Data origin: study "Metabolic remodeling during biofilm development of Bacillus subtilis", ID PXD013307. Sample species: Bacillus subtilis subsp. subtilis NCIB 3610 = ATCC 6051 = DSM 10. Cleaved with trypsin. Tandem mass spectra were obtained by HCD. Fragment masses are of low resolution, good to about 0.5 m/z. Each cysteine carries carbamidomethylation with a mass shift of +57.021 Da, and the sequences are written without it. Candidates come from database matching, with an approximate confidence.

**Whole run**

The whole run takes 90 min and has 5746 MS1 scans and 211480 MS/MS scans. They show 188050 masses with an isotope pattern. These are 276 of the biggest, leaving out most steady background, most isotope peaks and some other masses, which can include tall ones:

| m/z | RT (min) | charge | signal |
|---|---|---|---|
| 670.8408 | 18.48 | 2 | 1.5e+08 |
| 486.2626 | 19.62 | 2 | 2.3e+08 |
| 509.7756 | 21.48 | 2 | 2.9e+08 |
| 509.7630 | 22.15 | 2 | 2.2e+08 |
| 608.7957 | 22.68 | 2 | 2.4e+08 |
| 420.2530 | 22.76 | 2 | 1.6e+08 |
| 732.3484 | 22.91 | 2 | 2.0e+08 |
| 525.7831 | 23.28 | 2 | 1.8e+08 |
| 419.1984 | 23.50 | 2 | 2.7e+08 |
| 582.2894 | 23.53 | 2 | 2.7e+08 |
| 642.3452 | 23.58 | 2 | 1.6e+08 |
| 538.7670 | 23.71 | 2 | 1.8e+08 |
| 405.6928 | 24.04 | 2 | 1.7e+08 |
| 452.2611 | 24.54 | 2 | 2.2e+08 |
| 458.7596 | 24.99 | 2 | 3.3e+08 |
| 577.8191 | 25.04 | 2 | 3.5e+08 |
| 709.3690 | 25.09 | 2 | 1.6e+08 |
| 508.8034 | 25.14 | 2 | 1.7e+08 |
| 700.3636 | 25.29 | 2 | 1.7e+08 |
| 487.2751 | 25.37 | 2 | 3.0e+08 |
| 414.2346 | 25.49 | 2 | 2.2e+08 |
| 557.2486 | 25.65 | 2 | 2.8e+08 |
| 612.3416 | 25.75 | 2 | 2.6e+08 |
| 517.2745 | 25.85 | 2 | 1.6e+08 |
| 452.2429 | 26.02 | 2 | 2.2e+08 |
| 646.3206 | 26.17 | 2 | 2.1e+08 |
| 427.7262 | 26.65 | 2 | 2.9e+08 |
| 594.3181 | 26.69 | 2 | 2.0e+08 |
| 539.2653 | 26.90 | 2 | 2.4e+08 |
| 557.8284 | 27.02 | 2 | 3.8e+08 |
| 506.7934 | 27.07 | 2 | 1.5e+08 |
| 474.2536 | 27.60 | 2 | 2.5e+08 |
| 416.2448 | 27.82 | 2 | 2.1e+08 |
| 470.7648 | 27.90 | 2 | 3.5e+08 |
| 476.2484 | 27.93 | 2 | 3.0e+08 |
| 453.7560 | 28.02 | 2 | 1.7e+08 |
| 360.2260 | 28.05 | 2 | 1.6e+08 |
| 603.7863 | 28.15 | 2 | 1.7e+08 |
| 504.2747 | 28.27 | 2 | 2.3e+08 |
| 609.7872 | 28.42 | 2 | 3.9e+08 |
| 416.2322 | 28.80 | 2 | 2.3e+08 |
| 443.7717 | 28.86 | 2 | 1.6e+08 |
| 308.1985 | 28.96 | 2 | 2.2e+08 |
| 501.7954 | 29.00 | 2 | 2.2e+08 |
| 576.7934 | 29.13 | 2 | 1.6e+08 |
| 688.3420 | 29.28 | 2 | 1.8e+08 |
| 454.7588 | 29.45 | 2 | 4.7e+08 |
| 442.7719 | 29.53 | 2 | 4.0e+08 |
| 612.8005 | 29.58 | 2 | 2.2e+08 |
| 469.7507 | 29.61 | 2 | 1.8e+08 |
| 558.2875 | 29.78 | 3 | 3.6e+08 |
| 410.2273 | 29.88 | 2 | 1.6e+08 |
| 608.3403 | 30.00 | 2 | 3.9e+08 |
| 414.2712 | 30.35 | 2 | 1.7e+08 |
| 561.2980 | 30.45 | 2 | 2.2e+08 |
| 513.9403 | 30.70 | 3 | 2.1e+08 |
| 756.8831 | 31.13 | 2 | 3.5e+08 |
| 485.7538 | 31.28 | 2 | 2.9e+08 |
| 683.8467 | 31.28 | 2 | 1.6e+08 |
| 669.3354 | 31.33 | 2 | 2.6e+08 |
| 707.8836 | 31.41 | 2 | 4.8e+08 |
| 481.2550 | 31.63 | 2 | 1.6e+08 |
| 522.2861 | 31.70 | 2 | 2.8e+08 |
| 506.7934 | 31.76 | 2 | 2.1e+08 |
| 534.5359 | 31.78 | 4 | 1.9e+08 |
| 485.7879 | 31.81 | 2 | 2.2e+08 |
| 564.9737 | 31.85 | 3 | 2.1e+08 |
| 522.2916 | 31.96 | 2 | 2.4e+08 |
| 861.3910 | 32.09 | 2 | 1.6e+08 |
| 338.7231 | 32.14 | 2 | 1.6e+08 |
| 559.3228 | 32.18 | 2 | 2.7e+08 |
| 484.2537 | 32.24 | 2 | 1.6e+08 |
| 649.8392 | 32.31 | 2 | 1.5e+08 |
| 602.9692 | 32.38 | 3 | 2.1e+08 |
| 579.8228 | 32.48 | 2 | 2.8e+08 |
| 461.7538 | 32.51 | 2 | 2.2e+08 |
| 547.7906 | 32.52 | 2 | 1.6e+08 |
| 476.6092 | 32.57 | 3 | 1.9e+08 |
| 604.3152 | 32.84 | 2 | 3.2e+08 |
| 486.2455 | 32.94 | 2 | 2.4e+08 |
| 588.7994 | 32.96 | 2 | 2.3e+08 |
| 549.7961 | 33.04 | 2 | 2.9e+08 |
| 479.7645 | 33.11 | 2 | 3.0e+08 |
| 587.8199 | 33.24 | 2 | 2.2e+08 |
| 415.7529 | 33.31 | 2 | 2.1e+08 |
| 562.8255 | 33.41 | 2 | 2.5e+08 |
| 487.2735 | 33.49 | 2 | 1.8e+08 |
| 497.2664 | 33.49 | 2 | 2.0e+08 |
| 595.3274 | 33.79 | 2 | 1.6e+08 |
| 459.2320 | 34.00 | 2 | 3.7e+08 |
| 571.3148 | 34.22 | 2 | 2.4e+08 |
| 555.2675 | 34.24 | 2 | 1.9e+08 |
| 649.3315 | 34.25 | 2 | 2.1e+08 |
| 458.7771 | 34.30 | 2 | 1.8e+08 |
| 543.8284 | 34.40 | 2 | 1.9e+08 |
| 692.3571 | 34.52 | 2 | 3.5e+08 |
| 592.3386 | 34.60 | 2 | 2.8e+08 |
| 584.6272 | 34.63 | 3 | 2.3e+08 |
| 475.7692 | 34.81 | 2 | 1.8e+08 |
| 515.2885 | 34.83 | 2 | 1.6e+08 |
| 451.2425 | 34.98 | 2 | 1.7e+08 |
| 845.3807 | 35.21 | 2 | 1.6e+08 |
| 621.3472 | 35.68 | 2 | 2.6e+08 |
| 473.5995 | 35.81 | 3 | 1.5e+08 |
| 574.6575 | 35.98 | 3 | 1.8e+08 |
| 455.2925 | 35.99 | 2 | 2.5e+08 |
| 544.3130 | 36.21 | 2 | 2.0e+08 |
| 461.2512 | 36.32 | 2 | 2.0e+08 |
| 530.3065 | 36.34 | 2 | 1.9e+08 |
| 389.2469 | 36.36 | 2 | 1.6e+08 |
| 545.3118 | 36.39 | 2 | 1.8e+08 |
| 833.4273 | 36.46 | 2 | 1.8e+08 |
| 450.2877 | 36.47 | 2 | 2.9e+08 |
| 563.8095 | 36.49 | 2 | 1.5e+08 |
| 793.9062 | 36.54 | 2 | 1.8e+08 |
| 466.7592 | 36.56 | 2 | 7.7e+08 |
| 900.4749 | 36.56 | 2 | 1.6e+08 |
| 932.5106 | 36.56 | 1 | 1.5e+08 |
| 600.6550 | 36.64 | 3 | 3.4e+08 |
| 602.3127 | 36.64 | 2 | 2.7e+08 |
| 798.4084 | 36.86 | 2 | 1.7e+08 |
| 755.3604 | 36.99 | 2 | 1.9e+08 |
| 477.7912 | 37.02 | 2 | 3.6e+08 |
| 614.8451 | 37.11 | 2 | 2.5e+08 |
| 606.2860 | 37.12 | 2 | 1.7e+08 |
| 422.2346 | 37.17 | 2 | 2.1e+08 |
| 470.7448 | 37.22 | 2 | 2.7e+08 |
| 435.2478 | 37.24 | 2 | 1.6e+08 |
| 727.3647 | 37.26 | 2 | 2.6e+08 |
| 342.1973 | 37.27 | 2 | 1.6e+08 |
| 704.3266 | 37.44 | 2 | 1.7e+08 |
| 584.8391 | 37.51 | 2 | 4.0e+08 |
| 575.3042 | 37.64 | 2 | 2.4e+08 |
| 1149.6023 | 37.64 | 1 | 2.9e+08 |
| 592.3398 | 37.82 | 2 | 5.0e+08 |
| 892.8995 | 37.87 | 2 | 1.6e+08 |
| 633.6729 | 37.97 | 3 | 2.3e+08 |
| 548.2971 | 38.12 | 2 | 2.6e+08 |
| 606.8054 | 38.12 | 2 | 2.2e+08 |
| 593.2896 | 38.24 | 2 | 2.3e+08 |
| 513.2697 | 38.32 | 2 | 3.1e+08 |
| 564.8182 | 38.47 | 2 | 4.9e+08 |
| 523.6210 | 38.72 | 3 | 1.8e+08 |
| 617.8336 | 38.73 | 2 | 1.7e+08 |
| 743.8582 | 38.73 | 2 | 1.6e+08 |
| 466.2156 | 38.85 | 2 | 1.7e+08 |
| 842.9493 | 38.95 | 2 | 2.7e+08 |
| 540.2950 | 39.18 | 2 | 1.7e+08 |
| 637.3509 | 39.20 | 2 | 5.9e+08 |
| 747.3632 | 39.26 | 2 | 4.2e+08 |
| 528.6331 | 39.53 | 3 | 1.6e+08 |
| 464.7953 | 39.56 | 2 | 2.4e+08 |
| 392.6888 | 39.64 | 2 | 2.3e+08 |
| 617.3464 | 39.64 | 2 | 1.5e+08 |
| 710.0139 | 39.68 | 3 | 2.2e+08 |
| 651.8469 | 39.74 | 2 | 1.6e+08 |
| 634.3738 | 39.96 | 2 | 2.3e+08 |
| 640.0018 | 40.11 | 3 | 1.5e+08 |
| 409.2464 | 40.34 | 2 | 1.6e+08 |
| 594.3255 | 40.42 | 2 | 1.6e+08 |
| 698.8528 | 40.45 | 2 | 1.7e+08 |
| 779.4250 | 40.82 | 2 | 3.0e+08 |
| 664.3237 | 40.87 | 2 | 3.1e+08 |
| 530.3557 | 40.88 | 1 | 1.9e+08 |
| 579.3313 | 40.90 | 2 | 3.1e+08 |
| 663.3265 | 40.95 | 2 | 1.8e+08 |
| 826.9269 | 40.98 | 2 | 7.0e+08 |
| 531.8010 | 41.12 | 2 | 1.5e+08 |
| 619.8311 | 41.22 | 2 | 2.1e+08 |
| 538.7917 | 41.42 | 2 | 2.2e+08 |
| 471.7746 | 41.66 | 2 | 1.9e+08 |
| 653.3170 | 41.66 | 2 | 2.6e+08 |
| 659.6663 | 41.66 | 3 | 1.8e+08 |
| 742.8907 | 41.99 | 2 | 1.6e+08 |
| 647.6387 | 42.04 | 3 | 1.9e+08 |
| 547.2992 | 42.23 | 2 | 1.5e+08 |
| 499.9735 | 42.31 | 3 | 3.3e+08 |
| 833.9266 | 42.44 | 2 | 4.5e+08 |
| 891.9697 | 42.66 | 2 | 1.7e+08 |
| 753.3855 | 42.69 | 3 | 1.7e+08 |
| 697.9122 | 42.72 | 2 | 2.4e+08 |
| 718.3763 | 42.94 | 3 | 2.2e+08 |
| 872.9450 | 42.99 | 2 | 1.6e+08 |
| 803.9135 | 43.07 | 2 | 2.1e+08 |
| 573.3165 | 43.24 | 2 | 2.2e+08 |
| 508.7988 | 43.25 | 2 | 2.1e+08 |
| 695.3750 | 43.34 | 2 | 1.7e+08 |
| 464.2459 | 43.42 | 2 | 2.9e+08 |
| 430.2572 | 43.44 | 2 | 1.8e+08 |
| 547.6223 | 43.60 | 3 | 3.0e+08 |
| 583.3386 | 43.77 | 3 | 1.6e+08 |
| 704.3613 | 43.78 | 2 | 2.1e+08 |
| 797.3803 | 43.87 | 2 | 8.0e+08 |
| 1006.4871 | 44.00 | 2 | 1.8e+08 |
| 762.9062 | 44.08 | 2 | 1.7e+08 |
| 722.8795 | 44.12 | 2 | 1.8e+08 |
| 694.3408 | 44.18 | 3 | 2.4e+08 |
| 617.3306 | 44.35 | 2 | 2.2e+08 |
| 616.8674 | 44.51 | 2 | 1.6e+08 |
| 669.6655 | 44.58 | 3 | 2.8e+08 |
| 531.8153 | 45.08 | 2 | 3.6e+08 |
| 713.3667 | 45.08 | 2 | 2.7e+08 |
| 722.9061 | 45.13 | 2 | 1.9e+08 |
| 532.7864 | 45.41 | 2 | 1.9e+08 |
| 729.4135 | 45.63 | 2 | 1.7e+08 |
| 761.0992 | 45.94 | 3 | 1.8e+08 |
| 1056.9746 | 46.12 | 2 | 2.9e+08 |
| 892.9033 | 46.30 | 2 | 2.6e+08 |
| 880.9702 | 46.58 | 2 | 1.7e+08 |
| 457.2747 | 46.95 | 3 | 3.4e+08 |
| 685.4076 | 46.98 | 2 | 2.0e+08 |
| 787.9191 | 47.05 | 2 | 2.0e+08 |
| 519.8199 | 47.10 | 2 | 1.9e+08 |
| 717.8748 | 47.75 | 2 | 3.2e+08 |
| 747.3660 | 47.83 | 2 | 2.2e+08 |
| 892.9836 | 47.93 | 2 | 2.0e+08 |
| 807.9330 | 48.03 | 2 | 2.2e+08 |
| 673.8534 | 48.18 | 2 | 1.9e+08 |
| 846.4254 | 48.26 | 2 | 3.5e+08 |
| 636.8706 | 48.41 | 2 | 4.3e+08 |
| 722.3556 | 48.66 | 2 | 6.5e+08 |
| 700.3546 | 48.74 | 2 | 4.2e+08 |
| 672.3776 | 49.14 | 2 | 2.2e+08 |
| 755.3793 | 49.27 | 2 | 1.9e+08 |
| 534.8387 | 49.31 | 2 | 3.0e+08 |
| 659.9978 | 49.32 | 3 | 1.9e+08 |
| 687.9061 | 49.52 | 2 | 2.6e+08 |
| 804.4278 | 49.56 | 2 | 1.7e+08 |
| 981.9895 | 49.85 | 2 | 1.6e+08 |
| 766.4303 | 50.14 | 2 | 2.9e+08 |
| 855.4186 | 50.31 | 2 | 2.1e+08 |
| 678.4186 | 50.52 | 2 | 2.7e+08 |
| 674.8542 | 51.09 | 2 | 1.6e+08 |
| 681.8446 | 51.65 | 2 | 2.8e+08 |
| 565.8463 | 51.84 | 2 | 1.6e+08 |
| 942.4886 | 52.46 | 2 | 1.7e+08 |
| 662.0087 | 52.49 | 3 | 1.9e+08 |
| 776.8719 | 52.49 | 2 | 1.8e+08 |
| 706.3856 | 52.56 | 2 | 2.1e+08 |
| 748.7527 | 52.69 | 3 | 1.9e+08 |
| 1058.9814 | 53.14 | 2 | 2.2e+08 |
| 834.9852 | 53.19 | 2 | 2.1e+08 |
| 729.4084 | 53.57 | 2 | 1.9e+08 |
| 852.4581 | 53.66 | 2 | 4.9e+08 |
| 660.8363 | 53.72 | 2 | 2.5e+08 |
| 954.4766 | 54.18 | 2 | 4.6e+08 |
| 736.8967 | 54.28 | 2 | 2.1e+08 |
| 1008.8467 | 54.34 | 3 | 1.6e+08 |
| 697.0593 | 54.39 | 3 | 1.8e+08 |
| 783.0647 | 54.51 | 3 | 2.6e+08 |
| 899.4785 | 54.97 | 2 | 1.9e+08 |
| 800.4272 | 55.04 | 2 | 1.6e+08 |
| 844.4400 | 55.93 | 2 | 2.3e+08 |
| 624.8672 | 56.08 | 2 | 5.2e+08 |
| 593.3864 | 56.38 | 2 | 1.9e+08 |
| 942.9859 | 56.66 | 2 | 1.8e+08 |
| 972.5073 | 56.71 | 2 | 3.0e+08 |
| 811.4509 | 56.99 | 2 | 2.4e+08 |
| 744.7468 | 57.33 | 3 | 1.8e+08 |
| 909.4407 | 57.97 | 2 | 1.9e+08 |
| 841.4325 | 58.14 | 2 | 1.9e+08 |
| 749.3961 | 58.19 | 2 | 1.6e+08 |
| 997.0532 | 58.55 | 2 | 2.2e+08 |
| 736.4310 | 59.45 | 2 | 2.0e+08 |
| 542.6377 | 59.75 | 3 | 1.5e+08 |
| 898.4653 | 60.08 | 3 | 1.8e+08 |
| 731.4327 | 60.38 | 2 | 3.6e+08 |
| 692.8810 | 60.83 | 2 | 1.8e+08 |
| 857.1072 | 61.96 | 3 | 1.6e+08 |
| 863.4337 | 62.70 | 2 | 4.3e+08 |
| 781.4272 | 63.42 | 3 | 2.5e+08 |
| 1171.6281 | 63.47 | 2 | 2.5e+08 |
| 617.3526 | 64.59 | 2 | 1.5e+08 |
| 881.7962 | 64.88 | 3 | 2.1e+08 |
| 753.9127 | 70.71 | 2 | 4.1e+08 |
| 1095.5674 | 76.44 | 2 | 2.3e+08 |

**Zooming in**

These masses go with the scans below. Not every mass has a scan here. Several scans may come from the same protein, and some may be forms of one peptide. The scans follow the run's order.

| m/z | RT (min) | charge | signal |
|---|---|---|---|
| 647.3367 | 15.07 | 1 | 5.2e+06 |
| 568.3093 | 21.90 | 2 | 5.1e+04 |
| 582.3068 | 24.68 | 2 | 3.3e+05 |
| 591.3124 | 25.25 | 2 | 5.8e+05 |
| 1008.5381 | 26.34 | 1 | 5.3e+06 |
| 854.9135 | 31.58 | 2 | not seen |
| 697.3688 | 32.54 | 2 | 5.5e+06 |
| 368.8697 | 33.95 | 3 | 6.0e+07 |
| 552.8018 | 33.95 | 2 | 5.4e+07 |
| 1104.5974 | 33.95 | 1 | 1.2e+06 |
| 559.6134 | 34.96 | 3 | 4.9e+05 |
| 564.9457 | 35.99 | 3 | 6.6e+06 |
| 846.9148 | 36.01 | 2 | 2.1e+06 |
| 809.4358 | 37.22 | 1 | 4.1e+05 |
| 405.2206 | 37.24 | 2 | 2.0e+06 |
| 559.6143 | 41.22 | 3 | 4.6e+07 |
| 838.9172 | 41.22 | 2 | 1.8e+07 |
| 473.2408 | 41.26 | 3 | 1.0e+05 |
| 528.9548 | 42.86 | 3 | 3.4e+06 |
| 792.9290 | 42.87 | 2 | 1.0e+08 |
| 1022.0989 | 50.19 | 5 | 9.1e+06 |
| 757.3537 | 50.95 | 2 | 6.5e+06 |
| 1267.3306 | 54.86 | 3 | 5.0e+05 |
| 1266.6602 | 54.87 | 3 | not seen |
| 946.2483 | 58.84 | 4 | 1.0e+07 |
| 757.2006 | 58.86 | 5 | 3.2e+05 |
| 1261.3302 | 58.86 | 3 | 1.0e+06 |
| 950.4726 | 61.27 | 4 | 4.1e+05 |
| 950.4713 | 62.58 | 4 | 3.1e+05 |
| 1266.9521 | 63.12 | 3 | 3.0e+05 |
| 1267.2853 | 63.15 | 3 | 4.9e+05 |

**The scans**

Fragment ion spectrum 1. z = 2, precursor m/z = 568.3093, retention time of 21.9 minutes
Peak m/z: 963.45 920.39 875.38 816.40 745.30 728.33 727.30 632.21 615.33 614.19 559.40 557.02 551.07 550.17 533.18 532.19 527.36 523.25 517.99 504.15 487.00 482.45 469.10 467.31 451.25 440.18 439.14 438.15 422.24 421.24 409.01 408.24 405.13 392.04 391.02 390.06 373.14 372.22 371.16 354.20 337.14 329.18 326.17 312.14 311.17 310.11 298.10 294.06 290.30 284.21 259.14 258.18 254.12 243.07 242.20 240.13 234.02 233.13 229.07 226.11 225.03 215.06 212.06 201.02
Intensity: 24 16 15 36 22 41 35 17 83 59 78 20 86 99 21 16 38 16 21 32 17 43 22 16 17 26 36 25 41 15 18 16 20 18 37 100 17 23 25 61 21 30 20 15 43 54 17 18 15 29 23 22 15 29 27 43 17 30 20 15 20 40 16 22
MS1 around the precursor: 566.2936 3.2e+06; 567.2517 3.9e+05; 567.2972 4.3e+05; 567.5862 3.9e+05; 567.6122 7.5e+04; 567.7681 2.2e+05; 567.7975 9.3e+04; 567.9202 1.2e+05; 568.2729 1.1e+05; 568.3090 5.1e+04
Candidate sequences:
- TAFALQNKDK [99%]
Peak labels: 390.06 [y3], 482.45 [y8²⁺], 504.15 [y4 or b5], 559.40 [p-H2O²⁺], 632.21 [y5 or b6], 745.30 [y6], 816.40 [y7], 963.45 [y8]

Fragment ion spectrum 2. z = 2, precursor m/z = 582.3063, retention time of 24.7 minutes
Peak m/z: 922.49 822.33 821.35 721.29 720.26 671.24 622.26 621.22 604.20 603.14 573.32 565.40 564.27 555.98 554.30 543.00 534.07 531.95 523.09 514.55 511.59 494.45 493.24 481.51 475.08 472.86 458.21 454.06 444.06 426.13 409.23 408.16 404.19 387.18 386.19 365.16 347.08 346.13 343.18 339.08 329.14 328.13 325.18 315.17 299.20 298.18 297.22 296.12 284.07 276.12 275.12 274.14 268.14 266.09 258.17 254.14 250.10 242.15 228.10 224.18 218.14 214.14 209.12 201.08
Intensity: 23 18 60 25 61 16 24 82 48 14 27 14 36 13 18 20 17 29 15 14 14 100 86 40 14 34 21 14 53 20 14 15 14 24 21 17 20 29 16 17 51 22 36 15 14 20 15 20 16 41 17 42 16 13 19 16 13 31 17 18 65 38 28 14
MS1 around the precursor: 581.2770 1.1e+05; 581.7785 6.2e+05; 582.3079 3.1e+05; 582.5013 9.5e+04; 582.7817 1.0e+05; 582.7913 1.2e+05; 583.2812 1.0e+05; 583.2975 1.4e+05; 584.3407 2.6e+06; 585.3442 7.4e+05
Candidate sequences:
- TGT[-18.0106]TTVQFQAK [60%]
- T[-18.0106]GTTTVQFQAK [25%]
The peaks do not settle the modification site.
Peak labels for the leading candidate: 201.08 [y2-NH3], 214.14 [a3], 218.14 [y2], 242.15 [b3], 315.17 [a4], 325.18 [b4-H2O], 328.13 [y3-H2O], 343.18 [b4], 346.13 [y3], 426.13 [b5-H2O], 444.06 [b5], 493.24 [y4], 531.95 [y10²⁺], 573.32 [p-H2O²⁺], 621.22 [y5], 622.26 [y5 isotope], 671.24 [b7], 720.26 [y6], 721.29 [y6 isotope], 821.35 [y7], 822.33 [y7 isotope], 922.49 [y8]

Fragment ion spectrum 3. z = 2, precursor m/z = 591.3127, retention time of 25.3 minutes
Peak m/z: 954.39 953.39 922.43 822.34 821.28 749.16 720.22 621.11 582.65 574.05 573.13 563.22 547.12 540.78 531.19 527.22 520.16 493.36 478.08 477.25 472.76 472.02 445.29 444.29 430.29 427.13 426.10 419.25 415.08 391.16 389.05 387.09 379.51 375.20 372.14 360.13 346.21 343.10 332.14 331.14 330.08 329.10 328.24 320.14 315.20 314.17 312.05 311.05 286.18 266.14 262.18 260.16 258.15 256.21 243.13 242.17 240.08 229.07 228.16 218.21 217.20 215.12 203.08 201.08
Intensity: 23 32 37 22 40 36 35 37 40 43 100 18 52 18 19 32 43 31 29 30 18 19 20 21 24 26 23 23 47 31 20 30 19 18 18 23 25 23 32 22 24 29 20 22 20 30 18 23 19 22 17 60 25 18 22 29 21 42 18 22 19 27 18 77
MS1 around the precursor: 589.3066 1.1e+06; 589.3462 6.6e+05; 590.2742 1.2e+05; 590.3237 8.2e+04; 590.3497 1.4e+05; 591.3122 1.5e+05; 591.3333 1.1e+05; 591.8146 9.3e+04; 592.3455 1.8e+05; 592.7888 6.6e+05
Candidate sequences:
- TGTTTVQFQAK [99%]
Peak labels: 218.21 [y2], 260.16 [b3], 311.05 [y5²⁺], 329.10 [y3-NH3], 343.10 [b4-H2O], 346.21 [y3], 493.36 [y4], 540.78 [y10²⁺], 621.11 [y5], 720.22 [y6], 821.28 [y7], 822.34 [y7 isotope], 922.43 [y8]

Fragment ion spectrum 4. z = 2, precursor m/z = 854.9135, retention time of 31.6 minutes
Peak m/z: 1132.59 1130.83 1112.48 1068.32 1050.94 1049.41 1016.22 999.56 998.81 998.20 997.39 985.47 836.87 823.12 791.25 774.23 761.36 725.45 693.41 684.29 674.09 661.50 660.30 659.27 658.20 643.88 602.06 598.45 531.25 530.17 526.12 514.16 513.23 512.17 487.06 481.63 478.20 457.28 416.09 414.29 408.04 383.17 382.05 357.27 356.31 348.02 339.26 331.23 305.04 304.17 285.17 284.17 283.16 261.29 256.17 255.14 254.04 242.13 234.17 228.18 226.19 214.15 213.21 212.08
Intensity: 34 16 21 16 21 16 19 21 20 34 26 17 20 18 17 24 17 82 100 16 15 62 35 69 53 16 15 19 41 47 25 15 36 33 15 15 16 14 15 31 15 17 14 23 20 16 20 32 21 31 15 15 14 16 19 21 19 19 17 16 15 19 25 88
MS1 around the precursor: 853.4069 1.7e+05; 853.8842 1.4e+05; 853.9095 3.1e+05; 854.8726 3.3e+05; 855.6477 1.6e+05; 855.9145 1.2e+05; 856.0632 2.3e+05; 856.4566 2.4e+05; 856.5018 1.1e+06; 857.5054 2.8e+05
Candidate sequences:
- ASTPGVM[+15.9949]SHSM[+15.9949]IFGVR [99%]
Peak labels: 242.13 [b3-H2O], 331.23 [y3], 339.26 [b4-H2O], 357.27 [b4], 414.29 [b5], 478.20 [y4], 513.23 [b6], 514.16 [b6 isotope], 725.45 [y13²⁺], 1049.41 [y9]

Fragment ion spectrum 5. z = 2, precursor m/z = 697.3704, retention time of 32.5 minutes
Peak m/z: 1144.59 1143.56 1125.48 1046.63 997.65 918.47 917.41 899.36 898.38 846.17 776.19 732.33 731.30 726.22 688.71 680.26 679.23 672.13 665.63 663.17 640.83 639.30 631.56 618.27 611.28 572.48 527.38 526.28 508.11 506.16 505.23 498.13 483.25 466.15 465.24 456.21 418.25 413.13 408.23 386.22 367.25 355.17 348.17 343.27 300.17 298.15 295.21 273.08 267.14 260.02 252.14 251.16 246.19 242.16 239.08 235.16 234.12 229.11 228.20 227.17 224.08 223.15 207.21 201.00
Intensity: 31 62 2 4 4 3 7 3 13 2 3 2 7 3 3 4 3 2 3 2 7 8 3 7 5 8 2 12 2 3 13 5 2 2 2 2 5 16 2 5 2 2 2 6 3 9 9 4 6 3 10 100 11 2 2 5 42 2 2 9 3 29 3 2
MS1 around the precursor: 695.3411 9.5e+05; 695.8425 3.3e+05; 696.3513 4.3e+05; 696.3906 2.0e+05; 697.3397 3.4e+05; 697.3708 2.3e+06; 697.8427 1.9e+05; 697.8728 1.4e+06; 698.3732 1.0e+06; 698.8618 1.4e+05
Candidate sequences:
- LHPEADLISGDVK [99%]
Peak labels: 223.15 [a2], 246.19 [y2], 251.16 [b2], 343.27 [y3-H2O], 348.17 [b3], 418.25 [y4], 505.23 [y5], 506.16 [y5 isotope], 572.48 [y11²⁺], 618.27 [y6], 640.83 [y12²⁺], 663.17 [b6], 917.41 [y9], 918.47 [y9 isotope], 1046.63 [y10], 1143.56 [y11], 1144.59 [y11 isotope]

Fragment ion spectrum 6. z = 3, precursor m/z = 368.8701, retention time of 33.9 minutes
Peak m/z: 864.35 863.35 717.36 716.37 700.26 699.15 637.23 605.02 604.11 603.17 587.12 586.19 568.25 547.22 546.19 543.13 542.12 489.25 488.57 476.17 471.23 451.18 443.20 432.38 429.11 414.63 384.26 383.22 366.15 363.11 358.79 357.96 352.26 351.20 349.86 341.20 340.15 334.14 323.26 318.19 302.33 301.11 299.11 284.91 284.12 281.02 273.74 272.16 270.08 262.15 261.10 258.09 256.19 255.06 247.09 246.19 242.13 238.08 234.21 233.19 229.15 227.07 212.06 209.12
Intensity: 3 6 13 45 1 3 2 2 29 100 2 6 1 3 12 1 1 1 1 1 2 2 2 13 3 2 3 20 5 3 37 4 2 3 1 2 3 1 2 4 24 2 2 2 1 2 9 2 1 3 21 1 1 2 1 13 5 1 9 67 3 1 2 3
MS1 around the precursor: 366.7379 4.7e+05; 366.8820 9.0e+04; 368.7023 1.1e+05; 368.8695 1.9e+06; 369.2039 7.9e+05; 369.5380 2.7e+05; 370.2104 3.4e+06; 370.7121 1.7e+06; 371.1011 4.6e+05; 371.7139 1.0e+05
Candidate sequences:
- GALFLGYHAR [99%]
Peak labels: 229.15 [y2-NH3], 242.13 [b3], 246.19 [y2], 273.74 [y4²⁺], 302.33 [y5²⁺], 358.79 [y6²⁺], 366.15 [y3-NH3], 383.22 [y3], 384.26 [y3 isotope], 432.38 [y7²⁺], 546.19 [y4], 547.22 [y4 isotope], 603.17 [y5], 604.11 [y5 isotope], 716.37 [y6], 717.36 [y6 isotope], 863.35 [y7], 864.35 [y7 isotope]

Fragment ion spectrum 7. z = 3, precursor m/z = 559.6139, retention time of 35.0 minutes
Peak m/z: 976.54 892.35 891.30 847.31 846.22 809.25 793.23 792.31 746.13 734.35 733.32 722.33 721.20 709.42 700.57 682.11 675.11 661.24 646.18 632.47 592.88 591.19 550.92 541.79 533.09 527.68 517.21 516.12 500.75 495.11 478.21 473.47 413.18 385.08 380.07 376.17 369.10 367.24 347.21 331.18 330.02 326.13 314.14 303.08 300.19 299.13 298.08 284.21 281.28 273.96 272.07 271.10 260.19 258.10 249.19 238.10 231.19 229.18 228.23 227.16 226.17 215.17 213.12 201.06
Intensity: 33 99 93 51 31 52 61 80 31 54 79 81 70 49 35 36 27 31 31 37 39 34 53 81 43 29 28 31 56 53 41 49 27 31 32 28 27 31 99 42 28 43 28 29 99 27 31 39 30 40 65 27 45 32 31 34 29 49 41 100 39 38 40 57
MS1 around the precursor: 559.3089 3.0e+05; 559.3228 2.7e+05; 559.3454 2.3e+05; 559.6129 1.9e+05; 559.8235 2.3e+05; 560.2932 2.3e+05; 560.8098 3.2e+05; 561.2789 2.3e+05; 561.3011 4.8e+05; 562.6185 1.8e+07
Against scan 4, the neutral mass is about 31.99 Da lighter. Shared peaks include scan 4's y3 and y4. Moved by the same mass, divided by the ion's charge: scan 4's y13²⁺ to 709.42.
Candidate sequences:
- ASTPGVMSHSMIFGVR [99%]
Peak labels: 260.19 [b3], 273.96 [y2], 314.14 [y3-NH3], 331.18 [y3], 473.47 [y13³⁺ or y8²⁺], 478.21 [y4], 591.19 [y5], 632.47 [y11²⁺], 661.24 [y12²⁺], 709.42 [y13²⁺], 722.33 [y6], 809.25 [y7]

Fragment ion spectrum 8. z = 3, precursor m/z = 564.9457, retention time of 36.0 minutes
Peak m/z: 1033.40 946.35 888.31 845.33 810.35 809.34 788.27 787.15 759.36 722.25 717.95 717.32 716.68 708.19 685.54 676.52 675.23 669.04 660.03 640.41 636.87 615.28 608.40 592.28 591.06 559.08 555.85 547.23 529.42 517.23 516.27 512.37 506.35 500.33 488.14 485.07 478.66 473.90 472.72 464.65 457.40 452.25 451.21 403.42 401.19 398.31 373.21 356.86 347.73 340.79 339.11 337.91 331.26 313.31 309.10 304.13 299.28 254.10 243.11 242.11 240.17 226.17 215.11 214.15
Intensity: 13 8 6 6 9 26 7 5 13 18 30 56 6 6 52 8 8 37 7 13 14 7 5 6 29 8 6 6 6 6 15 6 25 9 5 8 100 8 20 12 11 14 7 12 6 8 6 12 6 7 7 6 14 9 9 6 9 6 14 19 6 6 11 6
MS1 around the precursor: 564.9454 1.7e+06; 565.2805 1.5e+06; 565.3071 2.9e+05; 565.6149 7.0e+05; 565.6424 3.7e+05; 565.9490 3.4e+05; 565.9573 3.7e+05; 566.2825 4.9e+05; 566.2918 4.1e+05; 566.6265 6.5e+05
Relative to scan 4, the neutral mass is about 16.00 Da lighter. Shared peaks include that scan's y3. Shifted by that mass, divided by the ion's charge: scan 4's y9 to 1033.40, y13²⁺ to 717.32.
Candidate sequences:
- ASTPGVM[+15.9949]SHSMIFGVR [99%]
Peak labels: 242.11 [b3-H2O], 331.26 [y3], 464.65 [y8-H2O²⁺], 478.66 [y13³⁺], 485.07 [a6], 591.06 [y5 or y10²⁺], 608.40 [b12²⁺], 640.41 [y11²⁺], 669.04 [y12²⁺], 717.32 [y13²⁺], 722.25 [y6], 809.34 [y7], 810.35 [y7 isotope], 946.35 [y8], 1033.40 [y9]

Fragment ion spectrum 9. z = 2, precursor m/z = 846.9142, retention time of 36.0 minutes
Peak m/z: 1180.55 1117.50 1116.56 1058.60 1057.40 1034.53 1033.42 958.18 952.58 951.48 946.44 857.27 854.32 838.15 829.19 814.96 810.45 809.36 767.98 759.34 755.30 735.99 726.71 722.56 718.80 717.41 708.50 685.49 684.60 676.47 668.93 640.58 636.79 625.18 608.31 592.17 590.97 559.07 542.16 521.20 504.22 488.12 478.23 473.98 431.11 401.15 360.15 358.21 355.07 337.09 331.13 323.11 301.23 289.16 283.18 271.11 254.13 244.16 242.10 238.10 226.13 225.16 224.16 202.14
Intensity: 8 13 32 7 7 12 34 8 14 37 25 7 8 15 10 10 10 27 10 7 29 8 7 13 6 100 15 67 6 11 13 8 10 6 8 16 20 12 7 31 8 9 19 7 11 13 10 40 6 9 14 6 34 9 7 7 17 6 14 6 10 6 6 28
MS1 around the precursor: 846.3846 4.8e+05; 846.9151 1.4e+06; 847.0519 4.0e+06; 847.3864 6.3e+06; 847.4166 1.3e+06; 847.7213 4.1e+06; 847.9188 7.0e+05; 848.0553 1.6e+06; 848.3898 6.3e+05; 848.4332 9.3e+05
The same neutral mass as scan 8, at another charge and at about the same time. The peaks in common include scan 8's b12²⁺, y3, y7, y8, y9, y12²⁺ and y13²⁺.
Candidate sequences:
- ASTPGVM[+15.9949]SHSMIFGVR [99%]
Peak labels: 242.10 [b3-H2O], 331.13 [y3], 473.98 [y8²⁺], 478.23 [y4], 590.97 [y10²⁺], 608.31 [b12²⁺], 668.93 [y12²⁺], 717.41 [y13²⁺], 767.98 [y14²⁺], 809.36 [y7], 810.45 [y7 isotope], 946.44 [y8], 1033.42 [y9], 1034.53 [y9 isotope], 1180.55 [y10]

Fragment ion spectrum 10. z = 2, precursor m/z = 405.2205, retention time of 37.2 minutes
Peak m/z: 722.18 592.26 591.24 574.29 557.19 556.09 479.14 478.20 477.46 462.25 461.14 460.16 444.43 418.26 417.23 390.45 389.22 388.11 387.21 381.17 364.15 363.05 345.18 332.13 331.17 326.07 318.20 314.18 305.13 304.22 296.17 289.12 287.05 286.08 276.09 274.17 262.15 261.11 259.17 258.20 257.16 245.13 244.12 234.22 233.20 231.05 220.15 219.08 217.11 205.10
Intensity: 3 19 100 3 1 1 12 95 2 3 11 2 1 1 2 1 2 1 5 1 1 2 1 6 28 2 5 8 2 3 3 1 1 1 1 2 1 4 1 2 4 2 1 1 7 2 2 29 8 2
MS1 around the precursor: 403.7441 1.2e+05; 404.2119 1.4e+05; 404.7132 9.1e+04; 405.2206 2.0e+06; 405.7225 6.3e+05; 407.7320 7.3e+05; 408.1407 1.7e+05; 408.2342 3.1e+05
Compared with scan 7, the neutral mass is about 867.39 Da lighter. The peaks in common include scan 7's y2, y3, y4 and y5.
Candidate sequences:
- SMIFGVR [99%]
Peak labels: 219.08 [b2], 257.16 [y2-NH3], 274.17 [y2], 296.17 [y5²⁺], 304.22 [a3], 314.18 [y3-NH3 or b3-H2O], 331.17 [y3], 332.13 [b3], 461.14 [b4-H2O], 462.25 [b4-H2O isotope], 478.20 [y4], 574.29 [y5-NH3], 591.24 [y5], 592.26 [y5 isotope]

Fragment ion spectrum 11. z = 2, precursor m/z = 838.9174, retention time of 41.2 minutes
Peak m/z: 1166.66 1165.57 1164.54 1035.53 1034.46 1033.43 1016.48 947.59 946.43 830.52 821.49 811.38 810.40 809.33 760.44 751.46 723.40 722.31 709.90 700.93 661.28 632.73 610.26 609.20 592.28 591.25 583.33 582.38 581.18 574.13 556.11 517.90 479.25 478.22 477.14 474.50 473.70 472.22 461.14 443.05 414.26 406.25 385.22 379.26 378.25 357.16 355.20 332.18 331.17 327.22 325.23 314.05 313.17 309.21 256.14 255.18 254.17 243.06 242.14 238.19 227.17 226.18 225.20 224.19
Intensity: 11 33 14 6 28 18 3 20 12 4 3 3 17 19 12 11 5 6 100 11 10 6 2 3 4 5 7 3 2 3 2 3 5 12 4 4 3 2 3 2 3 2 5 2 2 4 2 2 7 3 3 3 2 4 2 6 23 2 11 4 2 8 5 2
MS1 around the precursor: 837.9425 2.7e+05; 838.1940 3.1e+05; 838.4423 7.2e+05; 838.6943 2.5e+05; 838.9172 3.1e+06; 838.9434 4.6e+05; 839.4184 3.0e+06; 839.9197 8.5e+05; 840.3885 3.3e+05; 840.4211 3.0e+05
The same neutral mass as scan 7, at another charge, but 6 min later. Recurring here: that scan's y3, y4, y5, y6, y7 and y12²⁺.
Candidate sequences:
- ASTPGVMSHSMIFGVR [99%]
Peak labels: 242.14 [b3-H2O], 313.17 [y3-H2O], 314.05 [y3-NH3], 331.17 [y3], 357.16 [b4], 414.26 [b5], 461.14 [y4-NH3], 473.70 [y8²⁺], 478.22 [y4], 479.25 [y4 isotope], 591.25 [y5], 661.28 [y12²⁺], 722.31 [y6], 809.33 [y7], 946.43 [y8], 1016.48 [y9-NH3], 1033.43 [y9], 1164.54 [y10]

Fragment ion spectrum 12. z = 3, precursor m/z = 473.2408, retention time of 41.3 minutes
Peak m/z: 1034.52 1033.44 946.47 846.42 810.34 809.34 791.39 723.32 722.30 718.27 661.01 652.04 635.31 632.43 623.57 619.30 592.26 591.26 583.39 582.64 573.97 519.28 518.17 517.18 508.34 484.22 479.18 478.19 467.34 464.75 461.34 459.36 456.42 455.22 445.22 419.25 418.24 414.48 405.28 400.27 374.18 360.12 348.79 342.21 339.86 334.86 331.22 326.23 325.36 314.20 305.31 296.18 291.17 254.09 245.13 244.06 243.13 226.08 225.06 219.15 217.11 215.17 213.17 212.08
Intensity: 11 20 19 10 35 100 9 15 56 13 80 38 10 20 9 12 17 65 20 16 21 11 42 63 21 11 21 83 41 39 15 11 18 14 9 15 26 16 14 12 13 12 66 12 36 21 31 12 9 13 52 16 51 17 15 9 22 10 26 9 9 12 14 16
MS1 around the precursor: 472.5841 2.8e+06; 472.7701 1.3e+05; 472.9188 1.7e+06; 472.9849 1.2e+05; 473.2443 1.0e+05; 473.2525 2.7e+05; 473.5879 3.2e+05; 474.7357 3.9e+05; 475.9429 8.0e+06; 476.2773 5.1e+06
Relative to scan 7, this peptide measures about 259.12 Da lighter. The peaks in common include scan 7's y3, y4, y5, y6, y7, y11²⁺ and y12²⁺.
Candidate sequences:
- PGVMSHSMIFGVR [99%]
Peak labels: 254.09 [b3], 296.18 [b6-H2O²⁺ or y5²⁺], 305.31 [b6²⁺], 331.22 [y3], 348.79 [b7²⁺], 405.28 [y7²⁺ or b8-H2O²⁺], 467.34 [p-H2O³⁺], 478.19 [y4], 479.18 [y4 isotope], 517.18 [y9²⁺], 582.64 [y10²⁺], 591.26 [y5], 592.26 [y5 isotope], 632.43 [y11²⁺], 661.01 [y12²⁺], 722.30 [y6], 723.32 [y6 isotope], 809.34 [y7], 810.34 [y7 isotope], 946.47 [y8], 1033.44 [y9], 1034.52 [y9 isotope]

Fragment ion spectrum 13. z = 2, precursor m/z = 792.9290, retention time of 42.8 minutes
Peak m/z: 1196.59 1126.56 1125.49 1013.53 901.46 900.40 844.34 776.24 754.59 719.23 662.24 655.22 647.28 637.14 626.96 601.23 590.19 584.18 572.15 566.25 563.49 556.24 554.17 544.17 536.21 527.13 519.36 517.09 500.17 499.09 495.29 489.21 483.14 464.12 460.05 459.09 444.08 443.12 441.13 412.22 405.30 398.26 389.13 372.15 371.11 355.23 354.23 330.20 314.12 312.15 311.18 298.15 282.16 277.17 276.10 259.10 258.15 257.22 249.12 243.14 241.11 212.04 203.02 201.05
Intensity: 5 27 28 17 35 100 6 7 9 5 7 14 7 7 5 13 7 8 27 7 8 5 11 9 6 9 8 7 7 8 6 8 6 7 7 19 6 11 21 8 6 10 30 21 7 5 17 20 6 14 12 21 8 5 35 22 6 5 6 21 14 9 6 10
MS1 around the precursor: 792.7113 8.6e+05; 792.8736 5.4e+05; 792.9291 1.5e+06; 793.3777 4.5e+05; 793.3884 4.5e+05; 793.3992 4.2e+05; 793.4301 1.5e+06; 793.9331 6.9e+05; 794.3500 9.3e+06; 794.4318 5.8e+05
Candidate sequences:
- EAEELIPNVTTAAVK [98%]
Peak labels: 201.05 [b2], 312.15 [b3-H2O], 330.20 [b3], 371.11 [y4-NH3], 441.13 [b4-H2O], 459.09 [b4], 460.05 [b4 isotope], 489.21 [y5], 544.17 [a5], 554.17 [b5-H2O], 572.15 [b5], 590.19 [y6], 900.40 [y9], 901.46 [y9 isotope], 1013.53 [y10]

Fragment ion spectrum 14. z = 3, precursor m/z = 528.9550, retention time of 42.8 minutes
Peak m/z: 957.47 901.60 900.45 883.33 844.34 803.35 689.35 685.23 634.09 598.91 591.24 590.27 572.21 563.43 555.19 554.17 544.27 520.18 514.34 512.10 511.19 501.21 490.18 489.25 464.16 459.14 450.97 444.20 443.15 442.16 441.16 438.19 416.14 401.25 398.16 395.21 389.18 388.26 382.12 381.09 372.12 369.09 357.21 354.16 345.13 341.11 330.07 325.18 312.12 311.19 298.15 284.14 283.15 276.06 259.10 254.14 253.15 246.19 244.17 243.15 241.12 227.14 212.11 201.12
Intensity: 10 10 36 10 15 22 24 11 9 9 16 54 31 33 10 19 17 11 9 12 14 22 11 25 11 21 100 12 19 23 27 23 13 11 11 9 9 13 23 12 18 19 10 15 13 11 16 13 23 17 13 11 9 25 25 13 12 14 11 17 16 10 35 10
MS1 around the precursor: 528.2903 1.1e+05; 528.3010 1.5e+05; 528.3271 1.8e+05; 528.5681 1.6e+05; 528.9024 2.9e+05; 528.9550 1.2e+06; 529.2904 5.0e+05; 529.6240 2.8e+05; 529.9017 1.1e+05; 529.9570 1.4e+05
The same neutral mass as scan 13, in a different charge state and at about the same time. Shared peaks include scan 13's b2, b3, b4, b5, y5, y6 and y9.
Candidate sequences:
- EAEELIPNVTTAAVK [99%]
Peak labels: 201.12 [b2], 246.19 [y2], 330.07 [b3], 345.13 [y7²⁺], 388.26 [y4], 450.97 [y9²⁺], 459.14 [b4], 489.25 [y5], 490.18 [y5 isotope], 554.17 [b5-H2O], 572.21 [b5], 590.27 [y6], 591.24 [y6 isotope], 685.23 [b6], 689.35 [y7], 803.35 [y8], 900.45 [y9], 901.60 [y9 isotope]

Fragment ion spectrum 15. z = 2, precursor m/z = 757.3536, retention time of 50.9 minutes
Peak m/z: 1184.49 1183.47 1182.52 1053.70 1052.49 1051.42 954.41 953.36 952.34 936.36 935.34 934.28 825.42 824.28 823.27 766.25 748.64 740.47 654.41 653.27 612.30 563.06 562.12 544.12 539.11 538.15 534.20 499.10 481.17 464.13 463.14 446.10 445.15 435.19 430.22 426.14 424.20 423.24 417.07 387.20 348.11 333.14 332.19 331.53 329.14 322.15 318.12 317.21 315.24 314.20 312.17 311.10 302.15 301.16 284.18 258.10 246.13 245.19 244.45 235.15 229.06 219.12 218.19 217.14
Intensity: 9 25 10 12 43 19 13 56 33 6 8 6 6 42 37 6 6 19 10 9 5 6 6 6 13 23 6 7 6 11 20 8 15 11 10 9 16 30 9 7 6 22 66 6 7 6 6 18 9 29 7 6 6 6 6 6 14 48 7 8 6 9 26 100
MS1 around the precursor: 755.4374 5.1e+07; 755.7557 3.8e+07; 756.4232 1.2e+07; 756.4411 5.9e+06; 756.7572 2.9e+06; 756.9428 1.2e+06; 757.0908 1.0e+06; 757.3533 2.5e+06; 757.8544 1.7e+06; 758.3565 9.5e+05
Candidate sequences:
- PFSMVEGLDDTFR [99%]
Peak labels: 217.14 [a2], 245.19 [b2], 314.20 [b3-H2O], 322.15 [y2], 332.19 [b3], 423.24 [y3], 435.19 [a4], 445.15 [b4-H2O], 463.14 [b4], 534.20 [a5], 538.15 [y4], 544.12 [b5-H2O], 562.12 [b5], 653.27 [y5], 766.25 [y6], 823.27 [y7], 934.28 [y8-H2O], 935.34 [y8-NH3], 936.36 [y8-NH3 isotope], 952.34 [y8], 1051.42 [y9], 1182.52 [y10]

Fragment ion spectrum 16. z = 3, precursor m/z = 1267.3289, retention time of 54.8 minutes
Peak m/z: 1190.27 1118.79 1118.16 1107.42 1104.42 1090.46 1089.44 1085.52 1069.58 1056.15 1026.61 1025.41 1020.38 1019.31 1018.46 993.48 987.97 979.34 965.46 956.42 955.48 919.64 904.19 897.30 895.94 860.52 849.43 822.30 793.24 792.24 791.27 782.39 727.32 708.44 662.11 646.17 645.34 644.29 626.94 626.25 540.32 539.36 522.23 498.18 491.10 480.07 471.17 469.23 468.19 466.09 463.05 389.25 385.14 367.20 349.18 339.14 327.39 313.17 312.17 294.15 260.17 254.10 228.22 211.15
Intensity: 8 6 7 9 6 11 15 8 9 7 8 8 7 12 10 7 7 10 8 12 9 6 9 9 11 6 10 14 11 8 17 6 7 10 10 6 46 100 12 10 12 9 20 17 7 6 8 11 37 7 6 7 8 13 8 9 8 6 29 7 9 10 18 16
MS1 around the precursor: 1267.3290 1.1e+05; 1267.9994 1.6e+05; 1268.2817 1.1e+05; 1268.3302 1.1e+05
Candidate sequences:
- VKPLTPPDRPVLSIEFANYGQAEWANLM[+15.9949]PGTEIK at M+2 [85%]
Peak labels: 228.22 [b2], 260.17 [y2], 367.20 [b7²⁺], 389.25 [y3], 522.23 [b5-NH3], 539.36 [b5], 626.25 [y6-H2O], 644.29 [y6], 645.34 [y6 isotope], 791.27 [y7], 792.24 [y7 isotope], 904.19 [y8 or b24³⁺], 987.97 [b18²⁺], 1018.46 [y9], 1069.58 [b19²⁺ or y19-H2O²⁺], 1089.44 [y10], 1090.46 [y10 isotope]

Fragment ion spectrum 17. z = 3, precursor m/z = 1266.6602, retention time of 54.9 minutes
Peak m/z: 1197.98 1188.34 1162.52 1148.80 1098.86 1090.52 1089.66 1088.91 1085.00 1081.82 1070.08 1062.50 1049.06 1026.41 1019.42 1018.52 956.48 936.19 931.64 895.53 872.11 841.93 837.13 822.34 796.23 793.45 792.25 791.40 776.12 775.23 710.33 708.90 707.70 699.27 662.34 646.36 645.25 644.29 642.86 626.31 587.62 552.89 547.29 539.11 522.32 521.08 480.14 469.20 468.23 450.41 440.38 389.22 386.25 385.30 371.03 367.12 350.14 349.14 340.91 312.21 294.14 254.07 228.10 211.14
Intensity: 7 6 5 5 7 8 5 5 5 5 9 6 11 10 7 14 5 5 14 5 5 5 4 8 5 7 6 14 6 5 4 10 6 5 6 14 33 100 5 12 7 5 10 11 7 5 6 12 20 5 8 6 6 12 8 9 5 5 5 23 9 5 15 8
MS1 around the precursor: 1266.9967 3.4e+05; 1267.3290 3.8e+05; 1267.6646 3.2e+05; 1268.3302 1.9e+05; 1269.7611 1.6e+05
Candidate sequences:
- VKPLTPPDRPVLSIEFANYGQAEWANLM[+15.9949]PGTEIK [90%]
Peak labels: 211.14 [b2-NH3], 228.10 [b2], 367.12 [b7²⁺], 389.22 [y3], 522.32 [b5-NH3], 547.29 [y5], 626.31 [y6-H2O], 644.29 [y6], 645.25 [y6 isotope], 791.40 [y7], 792.25 [y7 isotope], 895.53 [b16²⁺], 1018.52 [y9], 1019.42 [y9 isotope], 1070.08 [b19²⁺ or y19-NH3²⁺]

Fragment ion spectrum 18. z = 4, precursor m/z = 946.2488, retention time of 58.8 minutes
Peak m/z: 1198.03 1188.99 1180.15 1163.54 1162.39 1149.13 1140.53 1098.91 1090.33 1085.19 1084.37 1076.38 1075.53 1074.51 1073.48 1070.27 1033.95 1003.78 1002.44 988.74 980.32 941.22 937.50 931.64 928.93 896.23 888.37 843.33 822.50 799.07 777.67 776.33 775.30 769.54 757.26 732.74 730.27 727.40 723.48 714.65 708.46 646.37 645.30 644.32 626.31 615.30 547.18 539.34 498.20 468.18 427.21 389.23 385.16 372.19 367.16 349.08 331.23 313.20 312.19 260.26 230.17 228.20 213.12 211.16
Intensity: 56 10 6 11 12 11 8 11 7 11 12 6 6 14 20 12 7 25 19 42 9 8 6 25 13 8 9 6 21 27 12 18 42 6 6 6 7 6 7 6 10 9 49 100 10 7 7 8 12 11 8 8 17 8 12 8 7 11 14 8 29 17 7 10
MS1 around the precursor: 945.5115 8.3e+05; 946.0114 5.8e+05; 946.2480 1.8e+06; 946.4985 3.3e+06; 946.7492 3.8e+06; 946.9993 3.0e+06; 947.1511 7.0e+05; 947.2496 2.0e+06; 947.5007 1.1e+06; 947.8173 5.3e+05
Compared with scan 17, the neutral mass is about 15.99 Da lighter. Recurring here: scan 17's b2, b7²⁺, y3, y5 and y6. Moved by the same mass: that scan's y7 to 775.30, y9 to 1002.44.
Candidate sequences:
- VKPLTPPDRPVLSIEFANYGQAEWANLMPGTEIK [99%]
Peak labels: 228.20 [b2], 260.26 [y2], 367.16 [b7²⁺], 372.19 [y3-NH3], 389.23 [y3], 539.34 [b5], 547.18 [y5], 626.31 [y6-H2O], 644.32 [y6], 645.30 [y6 isotope], 730.27 [y13²⁺], 775.30 [y7], 776.33 [y7 isotope], 888.37 [y8], 1002.44 [y9], 1073.48 [y10], 1074.51 [y10 isotope], 1162.39 [b21²⁺], 1198.03 [b22²⁺]

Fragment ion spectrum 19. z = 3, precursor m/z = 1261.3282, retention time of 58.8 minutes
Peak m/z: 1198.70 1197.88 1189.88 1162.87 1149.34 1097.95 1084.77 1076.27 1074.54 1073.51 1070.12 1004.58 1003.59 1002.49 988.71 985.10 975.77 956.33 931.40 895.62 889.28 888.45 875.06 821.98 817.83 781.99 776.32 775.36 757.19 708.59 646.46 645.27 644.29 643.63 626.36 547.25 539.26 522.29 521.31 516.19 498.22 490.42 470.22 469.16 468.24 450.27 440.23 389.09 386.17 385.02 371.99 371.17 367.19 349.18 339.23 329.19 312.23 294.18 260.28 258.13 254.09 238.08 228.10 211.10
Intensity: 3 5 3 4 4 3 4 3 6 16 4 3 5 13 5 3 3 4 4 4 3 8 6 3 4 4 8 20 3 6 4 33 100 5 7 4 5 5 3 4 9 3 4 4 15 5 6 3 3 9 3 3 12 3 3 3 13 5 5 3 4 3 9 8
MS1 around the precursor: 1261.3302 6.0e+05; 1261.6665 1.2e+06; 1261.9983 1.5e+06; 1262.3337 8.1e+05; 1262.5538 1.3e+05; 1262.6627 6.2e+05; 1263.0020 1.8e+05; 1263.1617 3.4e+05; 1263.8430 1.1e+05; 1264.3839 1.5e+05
Same neutral mass as scan 18, at another charge and at about the same time. Shared peaks include that scan's b7²⁺, y2, y5, y6, y7, y8, y9 and y10.
Candidate sequences:
- VKPLTPPDRPVLSIEFANYGQAEWANLMPGTEIK [99%]
Peak labels: 211.10 [b2-NH3], 228.10 [b2], 260.28 [y2], 367.19 [b7²⁺], 371.17 [y3-H2O], 521.31 [b5-H2O], 522.29 [b5-NH3], 539.26 [b5], 547.25 [y5], 626.36 [y6-H2O], 644.29 [y6], 645.27 [y6 isotope], 775.36 [y7], 776.32 [y7 isotope], 821.98 [b15²⁺], 888.45 [y8], 889.28 [y8 isotope], 1002.49 [y9], 1003.59 [y9 isotope], 1073.51 [y10], 1074.54 [y10 isotope]

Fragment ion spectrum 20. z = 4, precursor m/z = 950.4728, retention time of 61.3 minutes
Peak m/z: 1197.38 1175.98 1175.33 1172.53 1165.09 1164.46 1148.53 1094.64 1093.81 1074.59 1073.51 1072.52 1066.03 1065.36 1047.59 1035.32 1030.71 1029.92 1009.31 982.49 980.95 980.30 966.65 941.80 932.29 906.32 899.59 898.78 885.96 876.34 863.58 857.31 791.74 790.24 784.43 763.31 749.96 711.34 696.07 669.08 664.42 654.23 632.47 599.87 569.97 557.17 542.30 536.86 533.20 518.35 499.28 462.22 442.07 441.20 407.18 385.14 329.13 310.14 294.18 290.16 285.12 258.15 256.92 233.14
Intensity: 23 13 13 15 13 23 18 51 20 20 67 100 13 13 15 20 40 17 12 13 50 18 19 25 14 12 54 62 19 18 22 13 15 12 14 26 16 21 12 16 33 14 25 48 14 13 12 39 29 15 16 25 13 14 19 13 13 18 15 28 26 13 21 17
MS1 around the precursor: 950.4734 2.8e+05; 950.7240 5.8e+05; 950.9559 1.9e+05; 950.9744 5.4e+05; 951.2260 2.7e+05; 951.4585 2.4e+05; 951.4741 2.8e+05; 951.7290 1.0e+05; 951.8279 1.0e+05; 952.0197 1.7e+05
Candidate sequences:
- HFYINDRPVGELGLNAYVAGYYDVPVLMVAGDDR [99%]
Peak labels: 285.12 [b2], 290.16 [y2], 462.22 [y4], 533.20 [y5], 536.86 [y10²⁺], 749.96 [b13²⁺], 763.31 [y7], 790.24 [b6], 863.58 [b15²⁺], 876.34 [y8], 898.78 [b16²⁺], 980.95 [b17²⁺], 1029.92 [b18²⁺], 1066.03 [b19²⁺], 1072.52 [y10], 1073.51 [y10 isotope], 1094.64 [y20²⁺]

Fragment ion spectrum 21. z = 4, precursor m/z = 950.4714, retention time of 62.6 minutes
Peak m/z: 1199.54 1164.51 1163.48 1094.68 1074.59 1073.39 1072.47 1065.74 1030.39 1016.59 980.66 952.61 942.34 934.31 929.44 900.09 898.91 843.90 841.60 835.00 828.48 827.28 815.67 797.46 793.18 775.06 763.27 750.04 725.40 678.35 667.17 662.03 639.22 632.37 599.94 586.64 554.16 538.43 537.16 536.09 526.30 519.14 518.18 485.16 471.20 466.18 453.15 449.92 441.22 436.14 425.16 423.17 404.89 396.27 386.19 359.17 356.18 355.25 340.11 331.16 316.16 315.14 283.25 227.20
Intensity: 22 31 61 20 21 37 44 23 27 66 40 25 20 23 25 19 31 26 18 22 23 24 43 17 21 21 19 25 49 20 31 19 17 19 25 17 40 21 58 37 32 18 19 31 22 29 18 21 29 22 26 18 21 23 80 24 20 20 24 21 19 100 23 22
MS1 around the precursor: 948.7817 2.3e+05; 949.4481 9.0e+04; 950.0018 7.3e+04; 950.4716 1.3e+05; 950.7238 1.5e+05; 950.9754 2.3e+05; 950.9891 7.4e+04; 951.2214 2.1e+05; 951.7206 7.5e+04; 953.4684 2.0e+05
The same precursor as scan 20. Shared peaks include that scan's b13²⁺, b16²⁺, b17²⁺, b18²⁺, b19²⁺, y7 and y10.
Candidate sequences:
- HFYINDRPVGELGLNAYVAGYYDVPVLMVAGDDR [90%]
Peak labels: 632.37 [y6], 725.40 [y13²⁺], 750.04 [b13²⁺], 763.27 [y7], 898.91 [b16²⁺], 929.44 [b7-NH3], 942.34 [b25³⁺], 980.66 [b17²⁺], 1030.39 [b18²⁺], 1065.74 [b19²⁺], 1072.47 [y10], 1073.39 [y10 isotope], 1199.54 [b10]

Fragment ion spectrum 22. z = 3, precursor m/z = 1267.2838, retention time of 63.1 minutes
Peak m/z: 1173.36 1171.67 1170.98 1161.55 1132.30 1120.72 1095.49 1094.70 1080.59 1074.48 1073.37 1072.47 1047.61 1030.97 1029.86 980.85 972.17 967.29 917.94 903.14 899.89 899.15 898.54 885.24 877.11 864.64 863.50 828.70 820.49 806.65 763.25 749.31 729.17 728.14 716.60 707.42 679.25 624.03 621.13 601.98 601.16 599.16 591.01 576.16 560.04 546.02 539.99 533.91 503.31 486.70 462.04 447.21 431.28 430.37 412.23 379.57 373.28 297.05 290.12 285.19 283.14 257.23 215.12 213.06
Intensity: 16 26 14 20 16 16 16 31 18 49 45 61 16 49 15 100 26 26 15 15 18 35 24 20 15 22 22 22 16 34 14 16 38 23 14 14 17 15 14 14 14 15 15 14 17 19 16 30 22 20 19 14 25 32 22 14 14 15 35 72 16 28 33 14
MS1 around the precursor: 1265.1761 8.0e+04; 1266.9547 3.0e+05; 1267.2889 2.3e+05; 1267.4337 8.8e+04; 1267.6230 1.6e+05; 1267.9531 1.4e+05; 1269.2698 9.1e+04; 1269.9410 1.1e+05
Candidate sequences:
- HFYIN[+0.9840]DRPVGELGLNAYVAGYYDVPVLMVAGDDR [25%]
- HFYINDRPVGELGLN[+0.9840]AYVAGYYDVPVLMVAGDDR [20%]
- HFYINDRPVGELGLNAYVAGYYDVPVLMVAGDDR at M+1 [10%]
Peak labels for the leading candidate: 257.23 [a2], 285.19 [b2], 290.12 [y2], 462.04 [y4], 763.25 [y7], 972.17 [b17-H2O²⁺], 980.85 [b17²⁺], 1030.97 [b18²⁺], 1072.47 [y10], 1073.37 [y10 isotope], 1094.70 [y20²⁺ or b20²⁺], 1171.67 [y11]

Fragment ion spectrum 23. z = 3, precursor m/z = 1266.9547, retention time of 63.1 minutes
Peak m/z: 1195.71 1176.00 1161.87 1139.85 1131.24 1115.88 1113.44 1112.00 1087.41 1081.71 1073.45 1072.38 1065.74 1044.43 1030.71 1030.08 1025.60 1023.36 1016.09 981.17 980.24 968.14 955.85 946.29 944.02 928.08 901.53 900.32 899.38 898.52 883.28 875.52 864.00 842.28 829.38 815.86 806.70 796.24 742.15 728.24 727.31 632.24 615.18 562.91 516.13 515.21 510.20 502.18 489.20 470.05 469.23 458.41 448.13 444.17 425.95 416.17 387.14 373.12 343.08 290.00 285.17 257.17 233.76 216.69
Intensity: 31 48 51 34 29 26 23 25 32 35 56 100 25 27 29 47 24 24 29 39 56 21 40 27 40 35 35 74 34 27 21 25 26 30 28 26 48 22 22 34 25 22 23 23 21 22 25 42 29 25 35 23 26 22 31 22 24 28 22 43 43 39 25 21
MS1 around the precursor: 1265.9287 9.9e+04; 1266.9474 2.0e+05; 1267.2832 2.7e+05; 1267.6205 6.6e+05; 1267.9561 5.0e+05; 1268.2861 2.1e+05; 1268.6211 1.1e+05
The same neutral mass as scan 21, in a different charge state. Shared peaks include scan 21's b17²⁺, b18²⁺, b19²⁺, y6 and y10.
Candidate sequences:
- HFYINDRPVGELGLNAYVAGYYDVPVLMVAGDDR [90%]
Peak labels: 257.17 [a2], 285.17 [b2], 290.00 [y2], 444.17 [y4-H2O], 448.13 [b3], 515.21 [y5-H2O], 615.18 [y6-NH3], 632.24 [y6], 806.70 [b14²⁺ or y14²⁺], 946.29 [b7], 980.24 [b17²⁺], 1030.08 [b18²⁺], 1065.74 [b19²⁺], 1072.38 [y10], 1073.45 [y10 isotope], 1113.44 [b30³⁺], 1176.00 [b21²⁺]

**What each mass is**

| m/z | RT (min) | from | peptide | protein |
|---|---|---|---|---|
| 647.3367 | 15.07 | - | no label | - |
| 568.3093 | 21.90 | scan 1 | TAFALQNKDK | dppA |
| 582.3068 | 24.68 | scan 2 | TGT[-18.0106]TTVQFQAK (site uncertain) | dppA |
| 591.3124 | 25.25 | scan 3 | TGTTTVQFQAK | dppA |
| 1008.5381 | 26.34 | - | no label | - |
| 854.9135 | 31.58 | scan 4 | ASTPGVM[+15.9949]SHSM[+15.9949]IFGVR | dppA |
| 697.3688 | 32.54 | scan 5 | LHPEADLISGDVK | dppA |
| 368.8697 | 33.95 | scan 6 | GALFLGYHAR | dppA |
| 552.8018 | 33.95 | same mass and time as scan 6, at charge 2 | GALFLGYHAR | dppA |
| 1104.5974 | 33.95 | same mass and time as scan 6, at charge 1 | GALFLGYHAR | dppA |
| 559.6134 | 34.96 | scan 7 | ASTPGVMSHSMIFGVR | dppA |
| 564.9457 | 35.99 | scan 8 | ASTPGVM[+15.9949]SHSMIFGVR | dppA |
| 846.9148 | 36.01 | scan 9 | ASTPGVM[+15.9949]SHSMIFGVR | dppA |
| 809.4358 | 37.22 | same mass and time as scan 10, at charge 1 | SMIFGVR | dppA |
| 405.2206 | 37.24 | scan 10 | SMIFGVR | dppA |
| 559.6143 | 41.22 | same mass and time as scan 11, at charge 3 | ASTPGVMSHSMIFGVR | dppA |
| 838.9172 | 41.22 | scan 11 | ASTPGVMSHSMIFGVR | dppA |
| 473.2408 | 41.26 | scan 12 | PGVMSHSMIFGVR | dppA |
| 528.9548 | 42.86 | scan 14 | EAEELIPNVTTAAVK | dppA |
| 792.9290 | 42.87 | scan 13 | EAEELIPNVTTAAVK | dppA |
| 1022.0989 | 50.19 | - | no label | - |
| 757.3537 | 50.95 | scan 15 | PFSMVEGLDDTFR | dppA |
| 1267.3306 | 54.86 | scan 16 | VKPLTPPDRPVLSIEFANYGQAEWANLM[+15.9949]PGTEIK at M+2 | dppA |
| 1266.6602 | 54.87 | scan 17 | VKPLTPPDRPVLSIEFANYGQAEWANLM[+15.9949]PGTEIK | dppA |
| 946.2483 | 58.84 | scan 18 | VKPLTPPDRPVLSIEFANYGQAEWANLMPGTEIK | dppA |
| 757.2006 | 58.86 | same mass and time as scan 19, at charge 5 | VKPLTPPDRPVLSIEFANYGQAEWANLMPGTEIK | dppA |
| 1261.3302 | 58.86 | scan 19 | VKPLTPPDRPVLSIEFANYGQAEWANLMPGTEIK | dppA |
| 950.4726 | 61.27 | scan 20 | HFYINDRPVGELGLNAYVAGYYDVPVLMVAGDDR | dppA |
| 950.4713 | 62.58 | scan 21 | HFYINDRPVGELGLNAYVAGYYDVPVLMVAGDDR | dppA |
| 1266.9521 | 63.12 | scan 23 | HFYINDRPVGELGLNAYVAGYYDVPVLMVAGDDR | dppA |
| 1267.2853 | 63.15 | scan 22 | HFYIN[+0.9840]DRPVGELGLNAYVAGYYDVPVLMVAGDDR (only a guess) | dppA, if the peptide is right |

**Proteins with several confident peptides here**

- Scans 1, 2, 3, 4, 5, 6, 7, 8, 9, 10, 11, 12, 13, 14, 15, 16, 17, 18, 19, 20, 21 and 23: 11 peptides of D-aminopeptidase (dppA, P26902). These scans cover residues 71-156, 160-174 and 198-252 of its 274 residues. Scan 22 may belong here too.